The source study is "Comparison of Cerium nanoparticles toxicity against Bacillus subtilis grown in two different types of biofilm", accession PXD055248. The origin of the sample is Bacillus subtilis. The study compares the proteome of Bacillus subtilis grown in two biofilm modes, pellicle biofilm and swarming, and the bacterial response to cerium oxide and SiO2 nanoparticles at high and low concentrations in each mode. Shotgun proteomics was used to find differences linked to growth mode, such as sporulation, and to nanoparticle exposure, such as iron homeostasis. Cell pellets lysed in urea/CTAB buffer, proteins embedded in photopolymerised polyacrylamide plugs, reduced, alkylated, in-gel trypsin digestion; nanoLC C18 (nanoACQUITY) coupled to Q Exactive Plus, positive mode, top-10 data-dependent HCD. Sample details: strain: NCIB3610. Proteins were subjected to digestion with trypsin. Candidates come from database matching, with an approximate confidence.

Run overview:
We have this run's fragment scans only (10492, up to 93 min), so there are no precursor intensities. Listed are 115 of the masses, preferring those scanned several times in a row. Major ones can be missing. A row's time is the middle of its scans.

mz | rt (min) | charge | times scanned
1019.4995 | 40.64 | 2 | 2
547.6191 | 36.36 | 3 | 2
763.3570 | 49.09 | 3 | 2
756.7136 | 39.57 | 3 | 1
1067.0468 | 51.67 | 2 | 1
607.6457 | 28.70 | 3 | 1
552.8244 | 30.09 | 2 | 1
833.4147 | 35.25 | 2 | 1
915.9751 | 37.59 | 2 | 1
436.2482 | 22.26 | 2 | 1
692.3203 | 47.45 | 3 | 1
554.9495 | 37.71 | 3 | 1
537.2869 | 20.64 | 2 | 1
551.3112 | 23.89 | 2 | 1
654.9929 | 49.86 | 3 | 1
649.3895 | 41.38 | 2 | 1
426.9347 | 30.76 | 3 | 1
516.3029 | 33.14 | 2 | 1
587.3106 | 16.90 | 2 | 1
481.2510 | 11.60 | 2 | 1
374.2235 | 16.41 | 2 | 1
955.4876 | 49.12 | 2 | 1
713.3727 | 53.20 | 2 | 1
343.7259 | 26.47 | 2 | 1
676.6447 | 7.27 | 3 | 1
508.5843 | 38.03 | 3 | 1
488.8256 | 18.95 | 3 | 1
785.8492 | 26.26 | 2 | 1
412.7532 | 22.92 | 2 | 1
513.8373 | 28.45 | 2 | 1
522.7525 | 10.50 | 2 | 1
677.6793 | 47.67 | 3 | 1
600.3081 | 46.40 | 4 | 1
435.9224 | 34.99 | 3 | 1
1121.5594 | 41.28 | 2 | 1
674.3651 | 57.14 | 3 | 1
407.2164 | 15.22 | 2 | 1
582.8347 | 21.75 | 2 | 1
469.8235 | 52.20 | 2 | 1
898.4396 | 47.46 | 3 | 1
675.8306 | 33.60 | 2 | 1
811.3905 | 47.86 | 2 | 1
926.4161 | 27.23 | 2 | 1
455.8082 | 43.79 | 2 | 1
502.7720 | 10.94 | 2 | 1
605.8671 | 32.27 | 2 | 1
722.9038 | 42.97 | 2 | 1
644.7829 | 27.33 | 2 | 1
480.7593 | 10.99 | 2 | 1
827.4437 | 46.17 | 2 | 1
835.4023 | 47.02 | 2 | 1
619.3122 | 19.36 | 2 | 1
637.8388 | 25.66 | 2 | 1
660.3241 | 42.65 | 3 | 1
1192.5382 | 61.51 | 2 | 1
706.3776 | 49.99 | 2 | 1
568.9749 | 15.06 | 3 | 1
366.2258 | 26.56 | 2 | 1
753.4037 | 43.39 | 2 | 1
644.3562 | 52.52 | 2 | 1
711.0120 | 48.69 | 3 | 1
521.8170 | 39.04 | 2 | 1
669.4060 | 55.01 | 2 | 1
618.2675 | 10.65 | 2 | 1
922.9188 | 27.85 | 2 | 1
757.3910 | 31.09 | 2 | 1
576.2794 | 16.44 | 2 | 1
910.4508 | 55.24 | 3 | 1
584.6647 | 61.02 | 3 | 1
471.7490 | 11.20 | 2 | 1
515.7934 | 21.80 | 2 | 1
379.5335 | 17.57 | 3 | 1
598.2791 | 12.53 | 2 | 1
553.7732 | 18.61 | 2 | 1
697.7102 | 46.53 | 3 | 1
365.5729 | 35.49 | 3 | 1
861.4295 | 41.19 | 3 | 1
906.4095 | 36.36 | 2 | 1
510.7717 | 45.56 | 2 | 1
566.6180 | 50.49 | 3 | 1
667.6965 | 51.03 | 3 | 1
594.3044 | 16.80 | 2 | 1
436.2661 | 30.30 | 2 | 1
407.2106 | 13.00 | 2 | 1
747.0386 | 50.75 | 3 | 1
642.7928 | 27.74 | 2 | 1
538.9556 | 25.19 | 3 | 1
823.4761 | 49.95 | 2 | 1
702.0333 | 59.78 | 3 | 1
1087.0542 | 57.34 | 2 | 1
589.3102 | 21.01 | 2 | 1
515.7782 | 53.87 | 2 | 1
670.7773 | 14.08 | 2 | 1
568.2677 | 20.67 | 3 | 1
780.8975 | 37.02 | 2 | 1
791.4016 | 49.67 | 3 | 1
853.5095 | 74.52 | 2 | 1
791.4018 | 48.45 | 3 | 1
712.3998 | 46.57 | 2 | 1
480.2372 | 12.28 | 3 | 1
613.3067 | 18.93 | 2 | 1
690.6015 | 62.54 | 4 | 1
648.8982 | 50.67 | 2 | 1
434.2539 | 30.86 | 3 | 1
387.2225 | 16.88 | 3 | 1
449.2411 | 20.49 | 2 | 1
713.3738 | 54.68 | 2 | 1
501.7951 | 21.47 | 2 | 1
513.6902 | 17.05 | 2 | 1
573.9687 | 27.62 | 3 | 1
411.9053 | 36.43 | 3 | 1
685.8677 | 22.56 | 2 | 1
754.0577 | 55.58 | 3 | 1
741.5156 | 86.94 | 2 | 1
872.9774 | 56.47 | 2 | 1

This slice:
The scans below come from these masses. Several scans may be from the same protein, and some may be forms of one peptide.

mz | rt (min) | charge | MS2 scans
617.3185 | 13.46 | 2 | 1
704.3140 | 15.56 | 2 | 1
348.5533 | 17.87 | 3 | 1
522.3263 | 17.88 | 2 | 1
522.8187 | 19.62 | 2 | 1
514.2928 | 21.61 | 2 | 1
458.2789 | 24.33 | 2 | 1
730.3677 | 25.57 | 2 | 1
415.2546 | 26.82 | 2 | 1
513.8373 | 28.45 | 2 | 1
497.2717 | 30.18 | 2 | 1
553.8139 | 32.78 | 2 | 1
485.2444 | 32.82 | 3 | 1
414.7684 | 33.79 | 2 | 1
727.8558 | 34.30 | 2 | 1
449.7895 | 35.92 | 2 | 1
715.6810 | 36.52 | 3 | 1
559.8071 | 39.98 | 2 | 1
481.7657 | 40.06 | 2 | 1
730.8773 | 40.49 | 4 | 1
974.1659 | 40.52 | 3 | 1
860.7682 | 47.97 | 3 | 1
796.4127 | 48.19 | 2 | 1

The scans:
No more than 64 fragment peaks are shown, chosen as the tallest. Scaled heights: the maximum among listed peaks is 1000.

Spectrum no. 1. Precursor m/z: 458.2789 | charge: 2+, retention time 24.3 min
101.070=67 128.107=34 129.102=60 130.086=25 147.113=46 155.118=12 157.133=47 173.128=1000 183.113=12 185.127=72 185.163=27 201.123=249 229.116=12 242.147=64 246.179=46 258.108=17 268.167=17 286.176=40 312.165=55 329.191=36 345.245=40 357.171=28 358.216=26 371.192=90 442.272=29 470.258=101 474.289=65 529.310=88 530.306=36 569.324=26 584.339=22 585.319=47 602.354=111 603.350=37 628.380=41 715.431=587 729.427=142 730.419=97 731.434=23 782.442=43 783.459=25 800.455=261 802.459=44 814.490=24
Interpretation: TVIQEVVK (0.99)
Protein: Electron transfer flavoprotein subunit alpha (etfA, P94551)
Assignments: imm Q 101.07, y1-H2O 129.10, y1-NH3 130.09, y1 147.11, a2 173.13, b2-H2O 183.11, b2 201.12, int(EV) 229.12, int(IQ) 242.15, y2 246.18, int(QE) 258.11, y3 345.25, y6²⁺ 358.22, int(IQE) 371.19, b4 442.27, int(VIQE) 470.26, y4 474.29, y5-H2O 584.34, y5-NH3 585.32, y5 602.35, y6 715.43, y7 814.49

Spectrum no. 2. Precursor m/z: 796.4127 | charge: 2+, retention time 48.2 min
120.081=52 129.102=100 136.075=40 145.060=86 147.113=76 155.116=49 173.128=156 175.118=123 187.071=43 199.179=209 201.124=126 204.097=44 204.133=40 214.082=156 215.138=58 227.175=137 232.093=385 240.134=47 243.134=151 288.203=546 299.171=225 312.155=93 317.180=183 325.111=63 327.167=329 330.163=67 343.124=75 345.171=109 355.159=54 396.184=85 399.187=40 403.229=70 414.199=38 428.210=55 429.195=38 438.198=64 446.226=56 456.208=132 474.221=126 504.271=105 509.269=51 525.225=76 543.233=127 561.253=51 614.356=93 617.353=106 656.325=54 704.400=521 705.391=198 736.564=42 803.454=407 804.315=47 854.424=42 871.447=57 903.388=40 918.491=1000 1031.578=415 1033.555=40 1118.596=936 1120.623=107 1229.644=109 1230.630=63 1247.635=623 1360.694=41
Interpretation: SGSIESIDVSLTDLR (0.99)
Protein: Electron transfer flavoprotein subunit alpha (etfA, P94551)
Assignments: b2 145.06, int(SI-CO) 173.13, y1 175.12, int(SI) 201.12, a3 204.10, b3-H2O 214.08, int(LT) 215.14, b3 232.09, int(IE) 243.13, y2 288.20, int(SIE-H2O) 312.16, a4 317.18, b4-H2O 327.17, int(SIE) 330.16, b4 345.17, y3 403.23, a5 446.23, b5-H2O 456.21, b5 474.22, y4 504.27, b6-H2O 543.23, b6 561.25, y5 617.35, b7-H2O 656.33, y6 704.40, y7 803.45, y8 918.49, y9 1031.58, y10 1118.60, y11-H2O 1229.64, y11-NH3 1230.63, y11 1247.64

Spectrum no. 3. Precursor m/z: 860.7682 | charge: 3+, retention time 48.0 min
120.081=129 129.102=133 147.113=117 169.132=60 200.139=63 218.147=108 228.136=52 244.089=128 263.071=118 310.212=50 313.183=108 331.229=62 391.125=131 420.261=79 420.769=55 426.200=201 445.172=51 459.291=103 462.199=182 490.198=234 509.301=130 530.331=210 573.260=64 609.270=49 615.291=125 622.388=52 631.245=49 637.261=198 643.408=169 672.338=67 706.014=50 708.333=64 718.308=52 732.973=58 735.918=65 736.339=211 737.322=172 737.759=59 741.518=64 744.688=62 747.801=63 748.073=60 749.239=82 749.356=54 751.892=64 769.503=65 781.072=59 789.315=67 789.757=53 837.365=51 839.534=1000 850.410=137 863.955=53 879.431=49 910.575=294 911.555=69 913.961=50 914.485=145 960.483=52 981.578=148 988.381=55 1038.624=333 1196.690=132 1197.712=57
Interpretation: GADM[Oxidation]VFVTAGM[Oxidation]GGGTGTGAAPVIAQIAK (0.99)
Protein: Cell division protein FtsZ (ftsZ, P17865)
Assignments: imm F 120.08, y1-H2O 129.10, y1 147.11, y2-H2O 200.14, y2 218.15, b3 244.09, int(PVI) 310.21, int(IAQ) 313.18, y3 331.23, b4 391.13, y8²⁺ 420.26, y4 459.29, a5 462.20, b5 490.20, int(PVIAQ) 509.30, y5 530.33, b6-CH4SO 573.26, a6 609.27, int(PVIAQI) 622.39, b6 637.26, y6 643.41, a7 708.33, b7-H2O 718.31, b7 736.34, b8 837.37, y8 839.53, y20-NH3²⁺ 863.96, y9 910.58, y21-H2O²⁺ 913.96, y11 1038.62, y13 1196.69

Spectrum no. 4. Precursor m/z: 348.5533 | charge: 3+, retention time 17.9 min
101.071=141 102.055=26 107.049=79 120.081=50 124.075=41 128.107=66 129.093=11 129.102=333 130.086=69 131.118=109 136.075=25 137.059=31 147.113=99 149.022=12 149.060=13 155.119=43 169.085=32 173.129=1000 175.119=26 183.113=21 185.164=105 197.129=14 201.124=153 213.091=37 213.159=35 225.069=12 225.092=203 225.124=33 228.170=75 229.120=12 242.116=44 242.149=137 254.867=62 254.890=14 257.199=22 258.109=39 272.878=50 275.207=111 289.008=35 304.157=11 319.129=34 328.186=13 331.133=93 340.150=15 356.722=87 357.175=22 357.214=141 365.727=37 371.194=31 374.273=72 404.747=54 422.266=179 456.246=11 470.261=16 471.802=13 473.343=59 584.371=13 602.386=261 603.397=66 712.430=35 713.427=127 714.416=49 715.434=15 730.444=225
Against scan 1, the neutral mass is about 128.09 Da heavier. Shared peaks include scan 1's b2 and y1. Moved by the same mass, divided by the ion's charge: that scan's y2 to 374.27 (y3 here), y3 to 473.34 (y4 here), y4 to 602.39 (y5 here), y5 to 730.44 (y6 here), y6²⁺ to 422.27 (y7²⁺ here).
Interpretation: TVIQEVVKK (0.99)
Protein: Electron transfer flavoprotein subunit alpha (etfA, P94551)
Assignments: imm Q 101.07, imm E 102.06, y1-H2O 129.10, y1-NH3 130.09, y1 147.11, a2 173.13, b2-H2O 183.11, int(VI-CO) 185.16, b2 201.12, int(VI) 213.16, int(VK) 228.17, int(IQ) 242.15, y2-H2O 257.20, int(QE) 258.11, y2 275.21, int(EVV) 328.19, y6-H2O²⁺ 356.72, int(QEV) 357.18, y6-NH3²⁺ 357.21, y6²⁺ 365.73, int(IQE) 371.19, y3 374.27, y7²⁺ 422.27, int(QEVV) 456.25, int(VIQE) 470.26, y8²⁺ 471.80, y4 473.34, y5-H2O 584.37, y5 602.39, y6-H2O 712.43, y6-NH3 713.43, y6 730.44

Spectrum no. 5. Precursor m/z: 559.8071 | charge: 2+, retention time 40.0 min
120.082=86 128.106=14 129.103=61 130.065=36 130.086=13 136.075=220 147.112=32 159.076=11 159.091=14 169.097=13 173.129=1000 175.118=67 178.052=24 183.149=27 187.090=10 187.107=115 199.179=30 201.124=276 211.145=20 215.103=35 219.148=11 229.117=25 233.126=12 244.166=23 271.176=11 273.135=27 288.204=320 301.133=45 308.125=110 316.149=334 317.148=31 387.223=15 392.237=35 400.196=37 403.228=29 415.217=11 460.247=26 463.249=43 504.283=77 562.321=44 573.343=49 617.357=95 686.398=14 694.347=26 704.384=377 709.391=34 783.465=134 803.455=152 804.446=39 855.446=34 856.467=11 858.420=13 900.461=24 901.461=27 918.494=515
Compared with scan 2, this peptide measures about 473.21 Da lighter. Shared peaks include scan 2's y1, y2, y3, y4, y5, y6, y7 and y8.
Interpretation: SIDVSLTDLR (0.99)
Protein: Electron transfer flavoprotein subunit alpha (etfA, P94551)
Assignments: int(VS-H2O) 169.10, a2 173.13, y1 175.12, int(VS) 187.11, b2 201.12, int(DV) 215.10, int(ID) 229.12, y2-NH3 271.18, y2 288.20, b3 316.15, a4 387.22, y3 403.23, b4 415.22, y4 504.28, y5 617.36, y6 704.38, y7 803.46, y8-H2O 900.46, y8-NH3 901.46, y8 918.49

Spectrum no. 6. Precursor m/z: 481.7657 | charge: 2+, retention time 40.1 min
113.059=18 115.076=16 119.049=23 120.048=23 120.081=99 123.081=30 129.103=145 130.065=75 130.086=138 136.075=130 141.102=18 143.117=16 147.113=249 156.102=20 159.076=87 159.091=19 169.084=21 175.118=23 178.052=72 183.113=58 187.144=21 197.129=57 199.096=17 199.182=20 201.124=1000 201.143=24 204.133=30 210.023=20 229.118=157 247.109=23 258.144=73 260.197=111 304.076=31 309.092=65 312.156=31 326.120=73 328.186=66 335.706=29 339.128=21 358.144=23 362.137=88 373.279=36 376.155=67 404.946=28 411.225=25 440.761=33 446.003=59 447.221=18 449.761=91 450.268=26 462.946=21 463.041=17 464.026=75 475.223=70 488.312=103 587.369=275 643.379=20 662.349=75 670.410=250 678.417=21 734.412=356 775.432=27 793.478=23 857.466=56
Interpretation: DLM[Oxidation]VDILK (0.99)
Protein: Putative aspartate aminotransferase YhdR (yhdR, O07587)
Assignments: y1-H2O 129.10, y1-NH3 130.09, y1 147.11, a2 201.12, b2 229.12, int(M[Oxidation]V) 247.11, y2 260.20, b3-CH4SO 312.16, int(VDI) 328.19, b3-H2O 358.14, int(M[Oxidation]VD) 362.14, y3 373.28, b3 376.16, b4-CH4SO 411.23, b4 475.22, y4 488.31, y5 587.37, y6-CH4SO 670.41, y6 734.41

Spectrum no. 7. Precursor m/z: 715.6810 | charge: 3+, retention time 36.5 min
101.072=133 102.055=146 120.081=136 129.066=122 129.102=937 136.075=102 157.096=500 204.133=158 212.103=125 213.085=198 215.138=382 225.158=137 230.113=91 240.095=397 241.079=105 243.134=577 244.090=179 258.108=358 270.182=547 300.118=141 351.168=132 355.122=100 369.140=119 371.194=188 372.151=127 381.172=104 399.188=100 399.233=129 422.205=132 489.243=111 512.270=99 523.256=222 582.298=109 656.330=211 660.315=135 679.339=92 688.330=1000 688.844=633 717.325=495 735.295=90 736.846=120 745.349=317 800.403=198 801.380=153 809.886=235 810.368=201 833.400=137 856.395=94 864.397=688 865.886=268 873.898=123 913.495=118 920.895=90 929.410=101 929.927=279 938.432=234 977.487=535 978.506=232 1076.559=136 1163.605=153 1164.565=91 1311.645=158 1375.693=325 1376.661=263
Interpretation: GVIEQENPDSVIFGHTAM[Oxidation]GK (0.99)
Protein: Electron transfer flavoprotein subunit alpha (etfA, P94551)
Assignments: imm Q 101.07, imm E 102.06, imm F 120.08, a2 129.10, b2 157.10, y2 204.13, int(NP) 212.10, int(PD) 213.09, int(IE-CO) 215.14, int(EQ-CO) 230.11, int(IE) 243.13, int(EQ) 258.11, b3 270.18, int(PDS) 300.12, y3 351.17, int(IEQ) 371.19, int(QEN) 372.15, int(PDSV) 399.19, y4 422.21, y9²⁺ 489.24, int(PDSVI) 512.27, y5 523.26, y11²⁺ 582.30, b6 656.33, y6 660.32, y13-H2O²⁺ 679.34, y13²⁺ 688.33, y7 717.33, y14-NH3²⁺ 736.85, y14²⁺ 745.35, y8-CH4SO 800.40, y15-NH3²⁺ 801.38, y15²⁺ 809.89, y8 864.40, y16²⁺ 873.90, y17-H2O²⁺ 929.41, y17-NH3²⁺ 929.93, y17²⁺ 938.43, y9 977.49, y10 1076.56, y11 1163.61, y13 1375.69

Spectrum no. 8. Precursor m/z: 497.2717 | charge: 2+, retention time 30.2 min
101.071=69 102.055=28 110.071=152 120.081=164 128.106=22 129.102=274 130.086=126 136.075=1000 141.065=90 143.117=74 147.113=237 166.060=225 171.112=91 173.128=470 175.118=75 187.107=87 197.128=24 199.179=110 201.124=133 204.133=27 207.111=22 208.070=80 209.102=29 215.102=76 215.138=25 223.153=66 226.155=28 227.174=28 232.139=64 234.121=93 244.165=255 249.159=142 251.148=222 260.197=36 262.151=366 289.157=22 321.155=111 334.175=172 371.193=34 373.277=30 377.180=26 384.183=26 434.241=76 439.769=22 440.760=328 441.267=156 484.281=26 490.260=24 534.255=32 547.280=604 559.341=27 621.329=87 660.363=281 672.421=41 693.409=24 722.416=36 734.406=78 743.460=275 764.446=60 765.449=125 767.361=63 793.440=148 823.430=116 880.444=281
Interpretation: LGYIGLDSR (0.99)
Protein: Putative aspartate aminotransferase YhdR (yhdR, O07587)
Assignments: imm Y 136.08, a2 143.12, b2 171.11, y1 175.12, y2 262.15, b3 334.18, y3 377.18, y4 490.26, y5 547.28, y6 660.36, y7 823.43, y8 880.44

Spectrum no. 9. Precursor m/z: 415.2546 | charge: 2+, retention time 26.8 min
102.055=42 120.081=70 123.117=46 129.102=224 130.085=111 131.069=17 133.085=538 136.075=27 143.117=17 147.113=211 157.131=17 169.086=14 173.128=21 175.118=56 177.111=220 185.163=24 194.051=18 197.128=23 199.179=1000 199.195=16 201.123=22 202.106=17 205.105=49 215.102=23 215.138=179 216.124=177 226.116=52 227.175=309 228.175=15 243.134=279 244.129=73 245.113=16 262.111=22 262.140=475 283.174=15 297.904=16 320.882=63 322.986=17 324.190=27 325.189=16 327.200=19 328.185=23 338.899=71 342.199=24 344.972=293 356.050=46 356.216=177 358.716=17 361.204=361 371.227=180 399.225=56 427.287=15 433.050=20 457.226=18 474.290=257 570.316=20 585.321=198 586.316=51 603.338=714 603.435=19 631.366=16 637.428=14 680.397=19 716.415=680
Interpretation: ILEIVDK (0.99)
Protein: Cell division protein FtsZ (ftsZ, P17865)
Assignments: imm E 102.06, y1-H2O 129.10, y1-NH3 130.09, y1 147.11, a2 199.18, int(VD) 215.10, int(LE-CO) 215.14, b2 227.18, int(LE) 243.13, y2-H2O 244.13, y2-NH3 245.11, y2 262.14, int(EIV-H2O) 324.19, int(IVD) 328.19, int(EIV) 342.20, b3 356.22, y6²⁺ 358.72, y3 361.20, int(EIVD) 457.23, y4 474.29, y5-H2O 585.32, y5-NH3 586.32, y5 603.34, y6 716.42

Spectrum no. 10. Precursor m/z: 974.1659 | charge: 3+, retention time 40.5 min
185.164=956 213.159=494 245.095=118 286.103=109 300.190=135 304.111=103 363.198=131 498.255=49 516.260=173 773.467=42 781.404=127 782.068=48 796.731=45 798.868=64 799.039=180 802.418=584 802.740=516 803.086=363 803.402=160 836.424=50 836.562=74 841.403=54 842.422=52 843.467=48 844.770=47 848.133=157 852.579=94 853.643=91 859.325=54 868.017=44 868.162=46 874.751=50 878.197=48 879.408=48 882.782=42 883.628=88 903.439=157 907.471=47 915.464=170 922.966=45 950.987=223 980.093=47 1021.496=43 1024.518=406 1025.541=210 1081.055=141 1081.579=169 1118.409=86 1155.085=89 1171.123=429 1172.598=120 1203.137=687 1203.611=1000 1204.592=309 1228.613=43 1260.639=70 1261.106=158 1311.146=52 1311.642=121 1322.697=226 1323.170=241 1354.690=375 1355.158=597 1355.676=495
Interpretation: VISTDPM[Oxidation]IFATIRPNNIQASEKDTSR (0.90)
Protein: Electron transfer flavoprotein subunit alpha (etfA, P94551)
Assignments: a2 185.16, b2 213.16, int(STD-H2O) 286.10, b3 300.19, int(STD) 304.11, y3 363.20, b5-H2O 498.26, b5 516.26, y24³⁺ 903.44, y16²⁺ 915.46, y17²⁺ 950.99, y9 1021.50, y18²⁺ 1024.52, y19²⁺ 1081.06, y21²⁺ 1203.14, y22²⁺ 1260.64, y23²⁺ 1311.15, y23²⁺ 13C 1311.64, y24²⁺ 1354.69

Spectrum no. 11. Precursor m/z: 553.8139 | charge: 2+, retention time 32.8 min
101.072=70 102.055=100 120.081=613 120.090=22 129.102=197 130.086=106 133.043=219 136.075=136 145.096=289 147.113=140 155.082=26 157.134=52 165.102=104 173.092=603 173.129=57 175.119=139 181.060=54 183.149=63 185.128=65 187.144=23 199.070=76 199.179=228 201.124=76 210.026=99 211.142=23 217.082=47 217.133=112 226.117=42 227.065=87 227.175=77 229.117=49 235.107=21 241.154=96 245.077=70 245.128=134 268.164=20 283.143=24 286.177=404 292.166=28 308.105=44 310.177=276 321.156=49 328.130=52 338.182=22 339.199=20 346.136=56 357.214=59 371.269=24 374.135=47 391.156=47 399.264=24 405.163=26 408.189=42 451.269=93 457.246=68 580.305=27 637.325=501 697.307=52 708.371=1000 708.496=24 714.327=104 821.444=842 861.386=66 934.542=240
Interpretation: TAIIAGELYR (0.99)
Protein: General stress protein 16U (yceD, P80875)
Assignments: imm E 102.06, imm Y 136.08, a2 145.10, b2-H2O 155.08, int(AI-CO) 157.13, b2 173.09, y1 175.12, int(AI) 185.13, int(II-CO) 199.18, int(II) 227.18, b3-H2O 268.16, b3 286.18, y2-NH3 321.16, y2 338.18, b4 399.26, y3 451.27, y4 580.31, y5 637.33, y6 708.37, y7 821.44, y8 934.54

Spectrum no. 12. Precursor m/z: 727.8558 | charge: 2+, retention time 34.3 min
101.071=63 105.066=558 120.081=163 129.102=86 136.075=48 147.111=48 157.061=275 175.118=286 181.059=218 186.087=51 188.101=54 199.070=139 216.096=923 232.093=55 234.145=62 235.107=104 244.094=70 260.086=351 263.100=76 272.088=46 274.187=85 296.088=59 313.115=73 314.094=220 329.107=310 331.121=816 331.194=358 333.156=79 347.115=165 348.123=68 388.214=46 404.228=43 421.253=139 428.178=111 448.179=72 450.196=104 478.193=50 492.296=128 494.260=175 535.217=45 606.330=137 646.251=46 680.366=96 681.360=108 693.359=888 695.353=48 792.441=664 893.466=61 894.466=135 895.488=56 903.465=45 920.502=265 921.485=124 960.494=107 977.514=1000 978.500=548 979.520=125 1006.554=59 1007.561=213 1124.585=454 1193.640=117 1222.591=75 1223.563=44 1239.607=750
Interpretation: SQN[Deamidated]FGQVSNAFVR (0.99)
Protein: General stress protein 16U (yceD, P80875) (or a close relative)
Assignments: imm Q 101.07, imm F 120.08, y1 175.12, int(GQ) 186.09, a2 188.10, b2-NH3 199.07, b2 216.10, int(N[Deamidated]F-CO) 235.11, int(QN[Deamidated]) 244.09, int(N[Deamidated]F) 263.10, y2 274.19, b3-H2O 313.12, b3-NH3 314.09, b3 331.12, int(FGQ) 333.16, y7-NH3²⁺ 388.21, y3-NH3 404.23, y3 421.25, int(QN[Deamidated]FG) 448.18, a4 450.20, b4 478.19, y4 492.30, b5 535.22, y5 606.33, b6-NH3 646.25, y6 693.36, y7 792.44, y8-NH3 903.47, y8 920.50, y9-NH3 960.49, y9 977.51, y10 1124.59, y11-NH3 1222.59, y11 1239.61

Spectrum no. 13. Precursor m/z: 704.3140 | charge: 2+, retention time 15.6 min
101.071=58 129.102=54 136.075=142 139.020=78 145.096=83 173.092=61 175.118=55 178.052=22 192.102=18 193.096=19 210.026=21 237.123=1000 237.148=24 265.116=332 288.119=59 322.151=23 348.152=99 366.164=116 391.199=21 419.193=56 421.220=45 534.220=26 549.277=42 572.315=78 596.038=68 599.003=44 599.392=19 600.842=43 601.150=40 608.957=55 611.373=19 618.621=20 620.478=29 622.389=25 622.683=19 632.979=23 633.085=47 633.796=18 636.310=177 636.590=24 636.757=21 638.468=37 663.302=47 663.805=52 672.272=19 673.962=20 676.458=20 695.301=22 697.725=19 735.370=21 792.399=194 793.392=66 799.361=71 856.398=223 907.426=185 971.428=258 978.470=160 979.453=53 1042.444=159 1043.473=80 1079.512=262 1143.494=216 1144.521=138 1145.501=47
Interpretation: TYTADGYSQVM[Oxidation]R (0.99)
Protein: Electron transfer flavoprotein subunit alpha (etfA, P94551)
Assignments: imm Q 101.07, imm Y 136.08, int(TA-CO) 145.10, int(TA) 173.09, y1 175.12, a2 237.12, b2 265.12, int(TAD) 288.12, y2 322.15, b3-H2O 348.15, b3 366.16, b4-H2O 419.19, y3 421.22, b5-H2O 534.22, y4 549.28, y5-CH4SO 572.32, y5 636.31, parent-H2O²⁺ 695.30, y6-CH4SO 735.37, y7-CH4SO 792.40, y6 799.36, y7 856.40, y8-CH4SO 907.43, y8 971.43, y9 1042.44, y10 1143.49

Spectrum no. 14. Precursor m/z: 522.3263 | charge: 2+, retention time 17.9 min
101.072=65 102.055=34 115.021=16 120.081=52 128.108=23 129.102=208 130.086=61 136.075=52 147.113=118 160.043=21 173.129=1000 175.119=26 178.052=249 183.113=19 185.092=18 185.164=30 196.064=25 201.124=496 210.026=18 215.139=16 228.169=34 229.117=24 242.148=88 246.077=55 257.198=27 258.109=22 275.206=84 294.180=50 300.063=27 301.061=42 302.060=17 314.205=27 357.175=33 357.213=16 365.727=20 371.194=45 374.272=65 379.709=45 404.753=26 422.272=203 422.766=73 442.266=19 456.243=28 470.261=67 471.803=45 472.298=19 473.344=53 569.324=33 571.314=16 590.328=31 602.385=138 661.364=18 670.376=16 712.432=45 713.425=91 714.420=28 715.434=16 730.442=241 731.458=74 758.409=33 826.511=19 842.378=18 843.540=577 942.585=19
The same neutral mass as scan 4, in a different charge state and at about the same time. The peaks in common include that scan's y2, y3, y4, y5, y6, y6²⁺, y7²⁺ and y8²⁺.
Interpretation: TVIQEVVKK (0.99)
Protein: Electron transfer flavoprotein subunit alpha (etfA, P94551)
Assignments: imm Q 101.07, imm E 102.06, y1-H2O 129.10, y1-NH3 130.09, y1 147.11, a2 173.13, b2-H2O 183.11, b2 201.12, int(VK) 228.17, int(EV) 229.12, int(IQ) 242.15, y2-H2O 257.20, int(QE) 258.11, y2 275.21, b3 314.21, int(QEV) 357.18, y6-NH3²⁺ 357.21, y6²⁺ 365.73, int(IQE) 371.19, y3 374.27, y7²⁺ 422.27, b4 442.27, int(QEVV) 456.24, int(VIQE) 470.26, y8²⁺ 471.80, y4 473.34, b5 571.31, y5 602.39, b6 670.38, y6-H2O 712.43, y6-NH3 713.43, y6 730.44, y7-NH3 826.51, y7 843.54, y8 942.59

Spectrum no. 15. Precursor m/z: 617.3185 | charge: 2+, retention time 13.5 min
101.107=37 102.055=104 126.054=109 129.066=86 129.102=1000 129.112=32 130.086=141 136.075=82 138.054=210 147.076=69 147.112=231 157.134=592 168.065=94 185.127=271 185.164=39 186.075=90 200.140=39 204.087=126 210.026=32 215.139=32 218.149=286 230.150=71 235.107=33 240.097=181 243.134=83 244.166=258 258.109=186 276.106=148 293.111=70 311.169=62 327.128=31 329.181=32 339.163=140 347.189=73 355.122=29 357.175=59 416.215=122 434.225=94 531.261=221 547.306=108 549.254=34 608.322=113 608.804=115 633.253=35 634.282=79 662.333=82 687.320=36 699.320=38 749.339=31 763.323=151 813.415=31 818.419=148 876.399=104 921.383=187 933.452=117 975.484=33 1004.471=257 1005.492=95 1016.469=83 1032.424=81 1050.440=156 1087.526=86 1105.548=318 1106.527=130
Interpretation: KTADGVDLSEAK (0.99)
Protein: Electron transfer flavoprotein subunit alpha (etfA, P94551)
Assignments: a1 101.11, imm E 102.06, y1-H2O 129.10, y1-NH3 130.09, y1 147.11, y2-H2O 200.14, y2 218.15, b2 230.15, y3-H2O 329.18, y3 347.19, b4 416.22, y4 434.23, y5 547.31, parent-H2O²⁺ 608.32, parent-NH3²⁺ 608.80, y6 662.33, b7 687.32, y8 818.42, y9 933.45, y10 1004.47, b11 1087.53, y11 1105.55

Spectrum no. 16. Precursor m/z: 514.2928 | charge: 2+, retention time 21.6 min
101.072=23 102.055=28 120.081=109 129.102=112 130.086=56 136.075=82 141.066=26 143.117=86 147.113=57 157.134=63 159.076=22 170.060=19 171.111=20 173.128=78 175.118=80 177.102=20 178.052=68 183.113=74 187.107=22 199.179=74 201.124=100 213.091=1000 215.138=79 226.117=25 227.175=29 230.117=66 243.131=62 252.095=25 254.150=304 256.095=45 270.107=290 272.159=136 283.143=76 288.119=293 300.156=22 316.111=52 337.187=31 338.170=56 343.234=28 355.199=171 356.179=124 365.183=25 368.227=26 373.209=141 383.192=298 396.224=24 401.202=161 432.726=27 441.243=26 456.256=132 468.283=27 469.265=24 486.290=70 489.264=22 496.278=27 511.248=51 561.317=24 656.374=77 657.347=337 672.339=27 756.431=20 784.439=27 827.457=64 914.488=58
Interpretation: LSAVPANIDK (0.99)
Protein: General stress protein 16U (yceD, P80875)
Assignments: y1-H2O 129.10, y1-NH3 130.09, y1 147.11, a2 173.13, b2-H2O 183.11, b2 201.12, b3-H2O 254.15, b3 272.16, int(PANI) 396.22, b5 468.28, y4 489.26, int(PANID) 511.25, y6 657.35, y7 756.43, y8 827.46, y9 914.49

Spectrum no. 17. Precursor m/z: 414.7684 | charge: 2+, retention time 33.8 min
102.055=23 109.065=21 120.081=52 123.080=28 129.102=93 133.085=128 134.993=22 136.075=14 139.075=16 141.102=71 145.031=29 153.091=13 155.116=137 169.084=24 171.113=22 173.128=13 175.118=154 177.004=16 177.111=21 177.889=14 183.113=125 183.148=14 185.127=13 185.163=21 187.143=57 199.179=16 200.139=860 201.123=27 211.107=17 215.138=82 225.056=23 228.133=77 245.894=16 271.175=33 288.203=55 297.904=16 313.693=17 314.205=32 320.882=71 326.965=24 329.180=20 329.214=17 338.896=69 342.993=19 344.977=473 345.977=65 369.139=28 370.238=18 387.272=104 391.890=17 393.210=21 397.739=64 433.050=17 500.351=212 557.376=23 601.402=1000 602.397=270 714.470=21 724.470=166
Interpretation: NITLVIR (0.98)
Protein: Uncharacterized protein YybI (yybI, P37495)
Assignments: y1 175.12, int(IT-CO) 187.14, a2 200.14, b2-NH3 211.11, int(IT) 215.14, b2 228.13, y2-NH3 271.18, y2 288.20, int(TLV) 314.21, b3 329.18, y3-NH3 370.24, y3 387.27, y4 500.35, y5 601.40

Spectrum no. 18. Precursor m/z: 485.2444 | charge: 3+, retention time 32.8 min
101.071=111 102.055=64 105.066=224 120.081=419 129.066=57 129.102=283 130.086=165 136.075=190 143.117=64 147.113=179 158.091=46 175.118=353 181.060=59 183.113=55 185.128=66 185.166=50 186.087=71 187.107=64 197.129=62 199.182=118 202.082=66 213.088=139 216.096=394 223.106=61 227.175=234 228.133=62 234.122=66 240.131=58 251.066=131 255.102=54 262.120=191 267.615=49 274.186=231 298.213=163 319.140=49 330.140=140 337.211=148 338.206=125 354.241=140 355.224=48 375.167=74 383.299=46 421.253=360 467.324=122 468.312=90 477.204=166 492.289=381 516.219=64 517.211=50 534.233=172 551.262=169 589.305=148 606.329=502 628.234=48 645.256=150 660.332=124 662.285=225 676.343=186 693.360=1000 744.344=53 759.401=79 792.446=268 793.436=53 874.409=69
Against scan 12, this peptide measures about 0.99 Da lighter. Recurring here: that scan's b2, y1, y2, y3, y4, y5, y6 and y7. Shifted by that mass: that scan's b3 to 330.14, b4 to 477.20, b5 to 534.23.
Interpretation: SQNFGQVSNAFVR (0.99)
Protein: General stress protein 16U (yceD, P80875) (or a close relative)
Assignments: imm Q 101.07, imm F 120.08, y1-NH3 158.09, y1 175.12, int(GQ) 186.09, int(VS) 187.11, int(SN) 202.08, b2 216.10, int(QV) 228.13, y2 274.19, int(NFG) 319.14, b3 330.14, y3 421.25, b4 477.20, y4 492.29, b5-H2O 516.22, b5-NH3 517.21, b5 534.23, y5-NH3 589.31, y5 606.33, b6-NH3 645.26, b6 662.29, y6-NH3 676.34, y6 693.36, y7 792.45

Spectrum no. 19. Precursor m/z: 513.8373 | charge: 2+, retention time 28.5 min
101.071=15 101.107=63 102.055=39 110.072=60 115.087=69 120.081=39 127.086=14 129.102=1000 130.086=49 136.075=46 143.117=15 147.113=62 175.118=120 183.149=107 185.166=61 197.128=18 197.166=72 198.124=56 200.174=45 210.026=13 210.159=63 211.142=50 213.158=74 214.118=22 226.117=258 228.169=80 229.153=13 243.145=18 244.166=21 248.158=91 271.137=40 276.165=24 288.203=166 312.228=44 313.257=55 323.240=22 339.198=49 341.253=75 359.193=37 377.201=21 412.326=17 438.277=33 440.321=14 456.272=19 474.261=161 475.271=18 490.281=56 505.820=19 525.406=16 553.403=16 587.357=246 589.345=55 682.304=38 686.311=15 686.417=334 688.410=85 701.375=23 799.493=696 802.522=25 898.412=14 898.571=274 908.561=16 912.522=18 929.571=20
Interpretation: KVIVLGEIR (0.99)
Protein: Electron transfer flavoprotein subunit alpha (etfA, P94551)
Assignments: a1 101.11, imm E 102.06, y1 175.12, int(VI-CO) 185.17, a2 200.17, b2-H2O 210.16, b2-NH3 211.14, int(VI) 213.16, b2 228.17, y2 288.20, int(VIV) 312.23, a3 313.26, b3-H2O 323.24, b3 341.25, a4 412.33, b4 440.32, y4 474.26, a5 525.41, b5 553.40, y5 587.36, y6 686.42, y7 799.49, y8 898.57

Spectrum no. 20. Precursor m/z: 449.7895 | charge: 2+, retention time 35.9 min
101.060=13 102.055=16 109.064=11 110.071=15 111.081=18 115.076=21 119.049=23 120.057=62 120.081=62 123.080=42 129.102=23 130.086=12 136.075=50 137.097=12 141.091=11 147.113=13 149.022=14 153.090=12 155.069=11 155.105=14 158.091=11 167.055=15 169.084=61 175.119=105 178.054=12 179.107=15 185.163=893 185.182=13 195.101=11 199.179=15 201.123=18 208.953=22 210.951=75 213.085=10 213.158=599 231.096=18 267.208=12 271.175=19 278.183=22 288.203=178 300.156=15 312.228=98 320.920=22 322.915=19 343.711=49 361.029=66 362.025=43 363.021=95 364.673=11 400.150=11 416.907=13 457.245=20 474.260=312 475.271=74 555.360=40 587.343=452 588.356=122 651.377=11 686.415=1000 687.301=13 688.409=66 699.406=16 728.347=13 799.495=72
Against scan 19, this peptide measures about 128.10 Da lighter. The peaks in common include scan 19's y1, y2, y4, y5, y6 and y7. Shifted by that mass: scan 19's b3 to 213.16 (b2 here), b4 to 312.23 (b3 here).
Interpretation: VIVLGEIR (0.99)
Protein: Electron transfer flavoprotein subunit alpha (etfA, P94551)
Assignments: imm E 102.06, y1-NH3 158.09, y1 175.12, a2 185.16, b2 213.16, y2-NH3 271.18, y2 288.20, int(LGE) 300.16, b3 312.23, y6²⁺ 343.71, y4-NH3 457.25, y4 474.26, y5 587.34, y6 686.42, y7 799.50

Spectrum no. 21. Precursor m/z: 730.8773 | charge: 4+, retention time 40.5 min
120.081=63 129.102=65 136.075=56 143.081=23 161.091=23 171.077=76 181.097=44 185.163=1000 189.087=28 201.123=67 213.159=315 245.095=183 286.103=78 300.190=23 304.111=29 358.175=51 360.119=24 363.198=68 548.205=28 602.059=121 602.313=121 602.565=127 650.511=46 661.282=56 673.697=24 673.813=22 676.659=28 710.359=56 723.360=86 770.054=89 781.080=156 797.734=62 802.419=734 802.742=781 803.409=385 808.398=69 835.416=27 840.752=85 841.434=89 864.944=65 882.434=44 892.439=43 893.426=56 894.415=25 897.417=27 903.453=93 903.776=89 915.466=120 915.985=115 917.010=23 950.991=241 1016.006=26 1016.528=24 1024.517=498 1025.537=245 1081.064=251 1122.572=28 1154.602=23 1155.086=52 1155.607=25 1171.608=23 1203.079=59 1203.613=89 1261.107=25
The same neutral mass as scan 10, at another charge and at about the same time. Shared peaks include scan 10's b2, b3, y3, y16²⁺, y17²⁺, y18²⁺, y19²⁺ and y24³⁺.
Interpretation: VISTDPM[Oxidation]IFATIRPNNIQASEKDTSR (0.99)
Protein: Electron transfer flavoprotein subunit alpha (etfA, P94551)
Assignments: imm F 120.08, int(ST-CO) 161.09, int(ST-H2O) 171.08, a2 185.16, int(ST) 189.09, int(IS) 201.12, b2 213.16, int(PM[Oxidation]) 245.10, int(STD-H2O) 286.10, b3 300.19, int(STD) 304.11, int(PM[Oxidation]I) 358.18, int(DPM[Oxidation]) 360.12, y3 363.20, y20³⁺ 770.05, y21³⁺ 802.42, y14²⁺ 808.40, y22³⁺ 840.75, y15²⁺ 864.94, y8 893.43, y24³⁺ 903.45, y16²⁺ 915.47, y17²⁺ 950.99, y18-NH3²⁺ 1016.01, y18²⁺ 1024.52, y19²⁺ 1081.06, y20²⁺ 1154.60

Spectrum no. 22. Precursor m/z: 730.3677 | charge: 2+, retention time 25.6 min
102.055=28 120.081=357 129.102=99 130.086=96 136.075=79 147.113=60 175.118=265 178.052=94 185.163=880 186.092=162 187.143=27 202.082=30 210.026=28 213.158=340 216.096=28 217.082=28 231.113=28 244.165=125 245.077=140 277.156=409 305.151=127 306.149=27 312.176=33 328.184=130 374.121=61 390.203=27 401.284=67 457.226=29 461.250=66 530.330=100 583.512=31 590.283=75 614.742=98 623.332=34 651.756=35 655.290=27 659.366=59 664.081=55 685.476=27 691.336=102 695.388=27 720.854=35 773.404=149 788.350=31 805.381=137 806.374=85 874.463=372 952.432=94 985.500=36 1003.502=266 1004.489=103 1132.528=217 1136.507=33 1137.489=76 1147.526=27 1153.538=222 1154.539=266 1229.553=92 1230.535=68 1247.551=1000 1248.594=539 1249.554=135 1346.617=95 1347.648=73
Interpretation: IVN[Deamidated]EETNEELIR (0.99)
Protein: General stress protein 16U (yceD, P80875)
Assignments: imm E 102.06, y1 175.12, a2 185.16, b2 213.16, int(TN) 216.10, int(N[Deamidated]E-CO) 217.08, int(N[Deamidated]E) 245.08, b3 328.18, y3 401.28, b4 457.23, y4 530.33, y5 659.37, y6 773.40, y7 874.46, y8-H2O 985.50, y8 1003.50, y9 1132.53, b10-H2O 1154.54, y10-H2O 1229.55, y10-NH3 1230.54, y10 1247.55, y11 1346.62

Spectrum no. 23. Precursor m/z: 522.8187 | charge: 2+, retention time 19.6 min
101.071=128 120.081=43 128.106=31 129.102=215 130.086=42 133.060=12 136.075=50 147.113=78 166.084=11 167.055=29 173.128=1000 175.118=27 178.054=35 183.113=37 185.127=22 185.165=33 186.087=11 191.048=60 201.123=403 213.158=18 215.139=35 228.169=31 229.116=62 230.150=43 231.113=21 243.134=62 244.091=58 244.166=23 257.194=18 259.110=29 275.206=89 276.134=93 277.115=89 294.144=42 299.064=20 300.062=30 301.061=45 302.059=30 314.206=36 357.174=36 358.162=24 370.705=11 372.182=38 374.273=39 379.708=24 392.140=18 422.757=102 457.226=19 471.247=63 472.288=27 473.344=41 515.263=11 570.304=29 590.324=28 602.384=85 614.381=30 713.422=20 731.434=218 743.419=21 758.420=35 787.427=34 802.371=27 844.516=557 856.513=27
Compared with scan 4, the neutral mass is about 0.98 Da heavier. Shared peaks include scan 4's b2, y1, y2, y3, y4 and y5. Moved by the same mass, divided by the ion's charge: scan 4's y6 to 731.43, y7²⁺ to 422.76, y8²⁺ to 472.29.
Interpretation: TVIQ[Deamidated]EVVKK (0.99)
Protein: Electron transfer flavoprotein subunit alpha (etfA, P94551)
Assignments: y1-H2O 129.10, y1-NH3 130.09, y1 147.11, a2 173.13, b2-H2O 183.11, int(VI-CO) 185.17, b2 201.12, int(VI) 213.16, int(IQ[Deamidated]-CO) 215.14, int(VK) 228.17, int(EV) 229.12, int(IQ[Deamidated]) 243.13, y2-H2O 257.19, y2 275.21, b3 314.21, y3 374.27, y7²⁺ 422.76, int(Q[Deamidated]EVV) 457.23, y8²⁺ 472.29, y4 473.34, y5 602.38, y6-H2O 713.42, y6 731.43, y7 844.52

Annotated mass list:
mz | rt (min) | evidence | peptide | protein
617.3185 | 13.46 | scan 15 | KTADGVDLSEAK | etfA
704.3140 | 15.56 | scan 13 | TYTADGYSQVM[Oxidation]R | etfA
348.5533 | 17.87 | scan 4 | TVIQEVVKK | etfA
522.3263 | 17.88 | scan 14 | TVIQEVVKK | etfA
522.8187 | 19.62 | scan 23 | TVIQ[Deamidated]EVVKK | etfA
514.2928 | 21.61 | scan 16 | LSAVPANIDK | yceD
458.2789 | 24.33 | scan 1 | TVIQEVVK | etfA
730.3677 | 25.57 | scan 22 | IVN[Deamidated]EETNEELIR | yceD
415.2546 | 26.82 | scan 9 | ILEIVDK | ftsZ
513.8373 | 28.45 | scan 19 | KVIVLGEIR | etfA
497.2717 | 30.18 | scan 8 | LGYIGLDSR | yhdR
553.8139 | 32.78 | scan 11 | TAIIAGELYR | yceD
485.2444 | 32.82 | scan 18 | SQNFGQVSNAFVR | yceD (or a close relative)
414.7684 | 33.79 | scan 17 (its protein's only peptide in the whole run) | NITLVIR | yybI (rests on one peptide)
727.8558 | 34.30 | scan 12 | SQN[Deamidated]FGQVSNAFVR | yceD (or a close relative)
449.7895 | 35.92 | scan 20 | VIVLGEIR | etfA
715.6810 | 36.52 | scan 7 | GVIEQENPDSVIFGHTAM[Oxidation]GK | etfA
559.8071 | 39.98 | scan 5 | SIDVSLTDLR | etfA
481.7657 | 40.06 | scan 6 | DLM[Oxidation]VDILK | yhdR
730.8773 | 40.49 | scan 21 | VISTDPM[Oxidation]IFATIRPNNIQASEKDTSR | etfA
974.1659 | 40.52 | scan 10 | VISTDPM[Oxidation]IFATIRPNNIQASEKDTSR | etfA
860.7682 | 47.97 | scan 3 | GADM[Oxidation]VFVTAGM[Oxidation]GGGTGTGAAPVIAQIAK | ftsZ
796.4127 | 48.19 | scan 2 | SGSIESIDVSLTDLR | etfA

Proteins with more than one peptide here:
- Scans 1, 2, 4, 5, 7, 10, 13, 14, 15, 19, 20, 21 and 23: 10 peptides of Electron transfer flavoprotein subunit alpha (etfA, P94551). These scans cover residues 4-12, 70-101 and 144-204 of its 325 residues.
- Scans 3 and 9: 2 peptides of Cell division protein FtsZ (ftsZ, P17865). These scans cover residues 95-122 and 169-175 of its 382 residues.
- Scans 6 and 8: 2 peptides of Putative aspartate aminotransferase YhdR (yhdR, O07587). These scans cover residues 252-260 and 309-316 of its 393 residues.
- Scans 11, 12, 16, 18 and 22: 4 peptides of General stress protein 16U (yceD, P80875). These scans cover residues 96-105, 119-143 and 154-163 of its 193 residues. 1 of the peptides could also come from a close relative.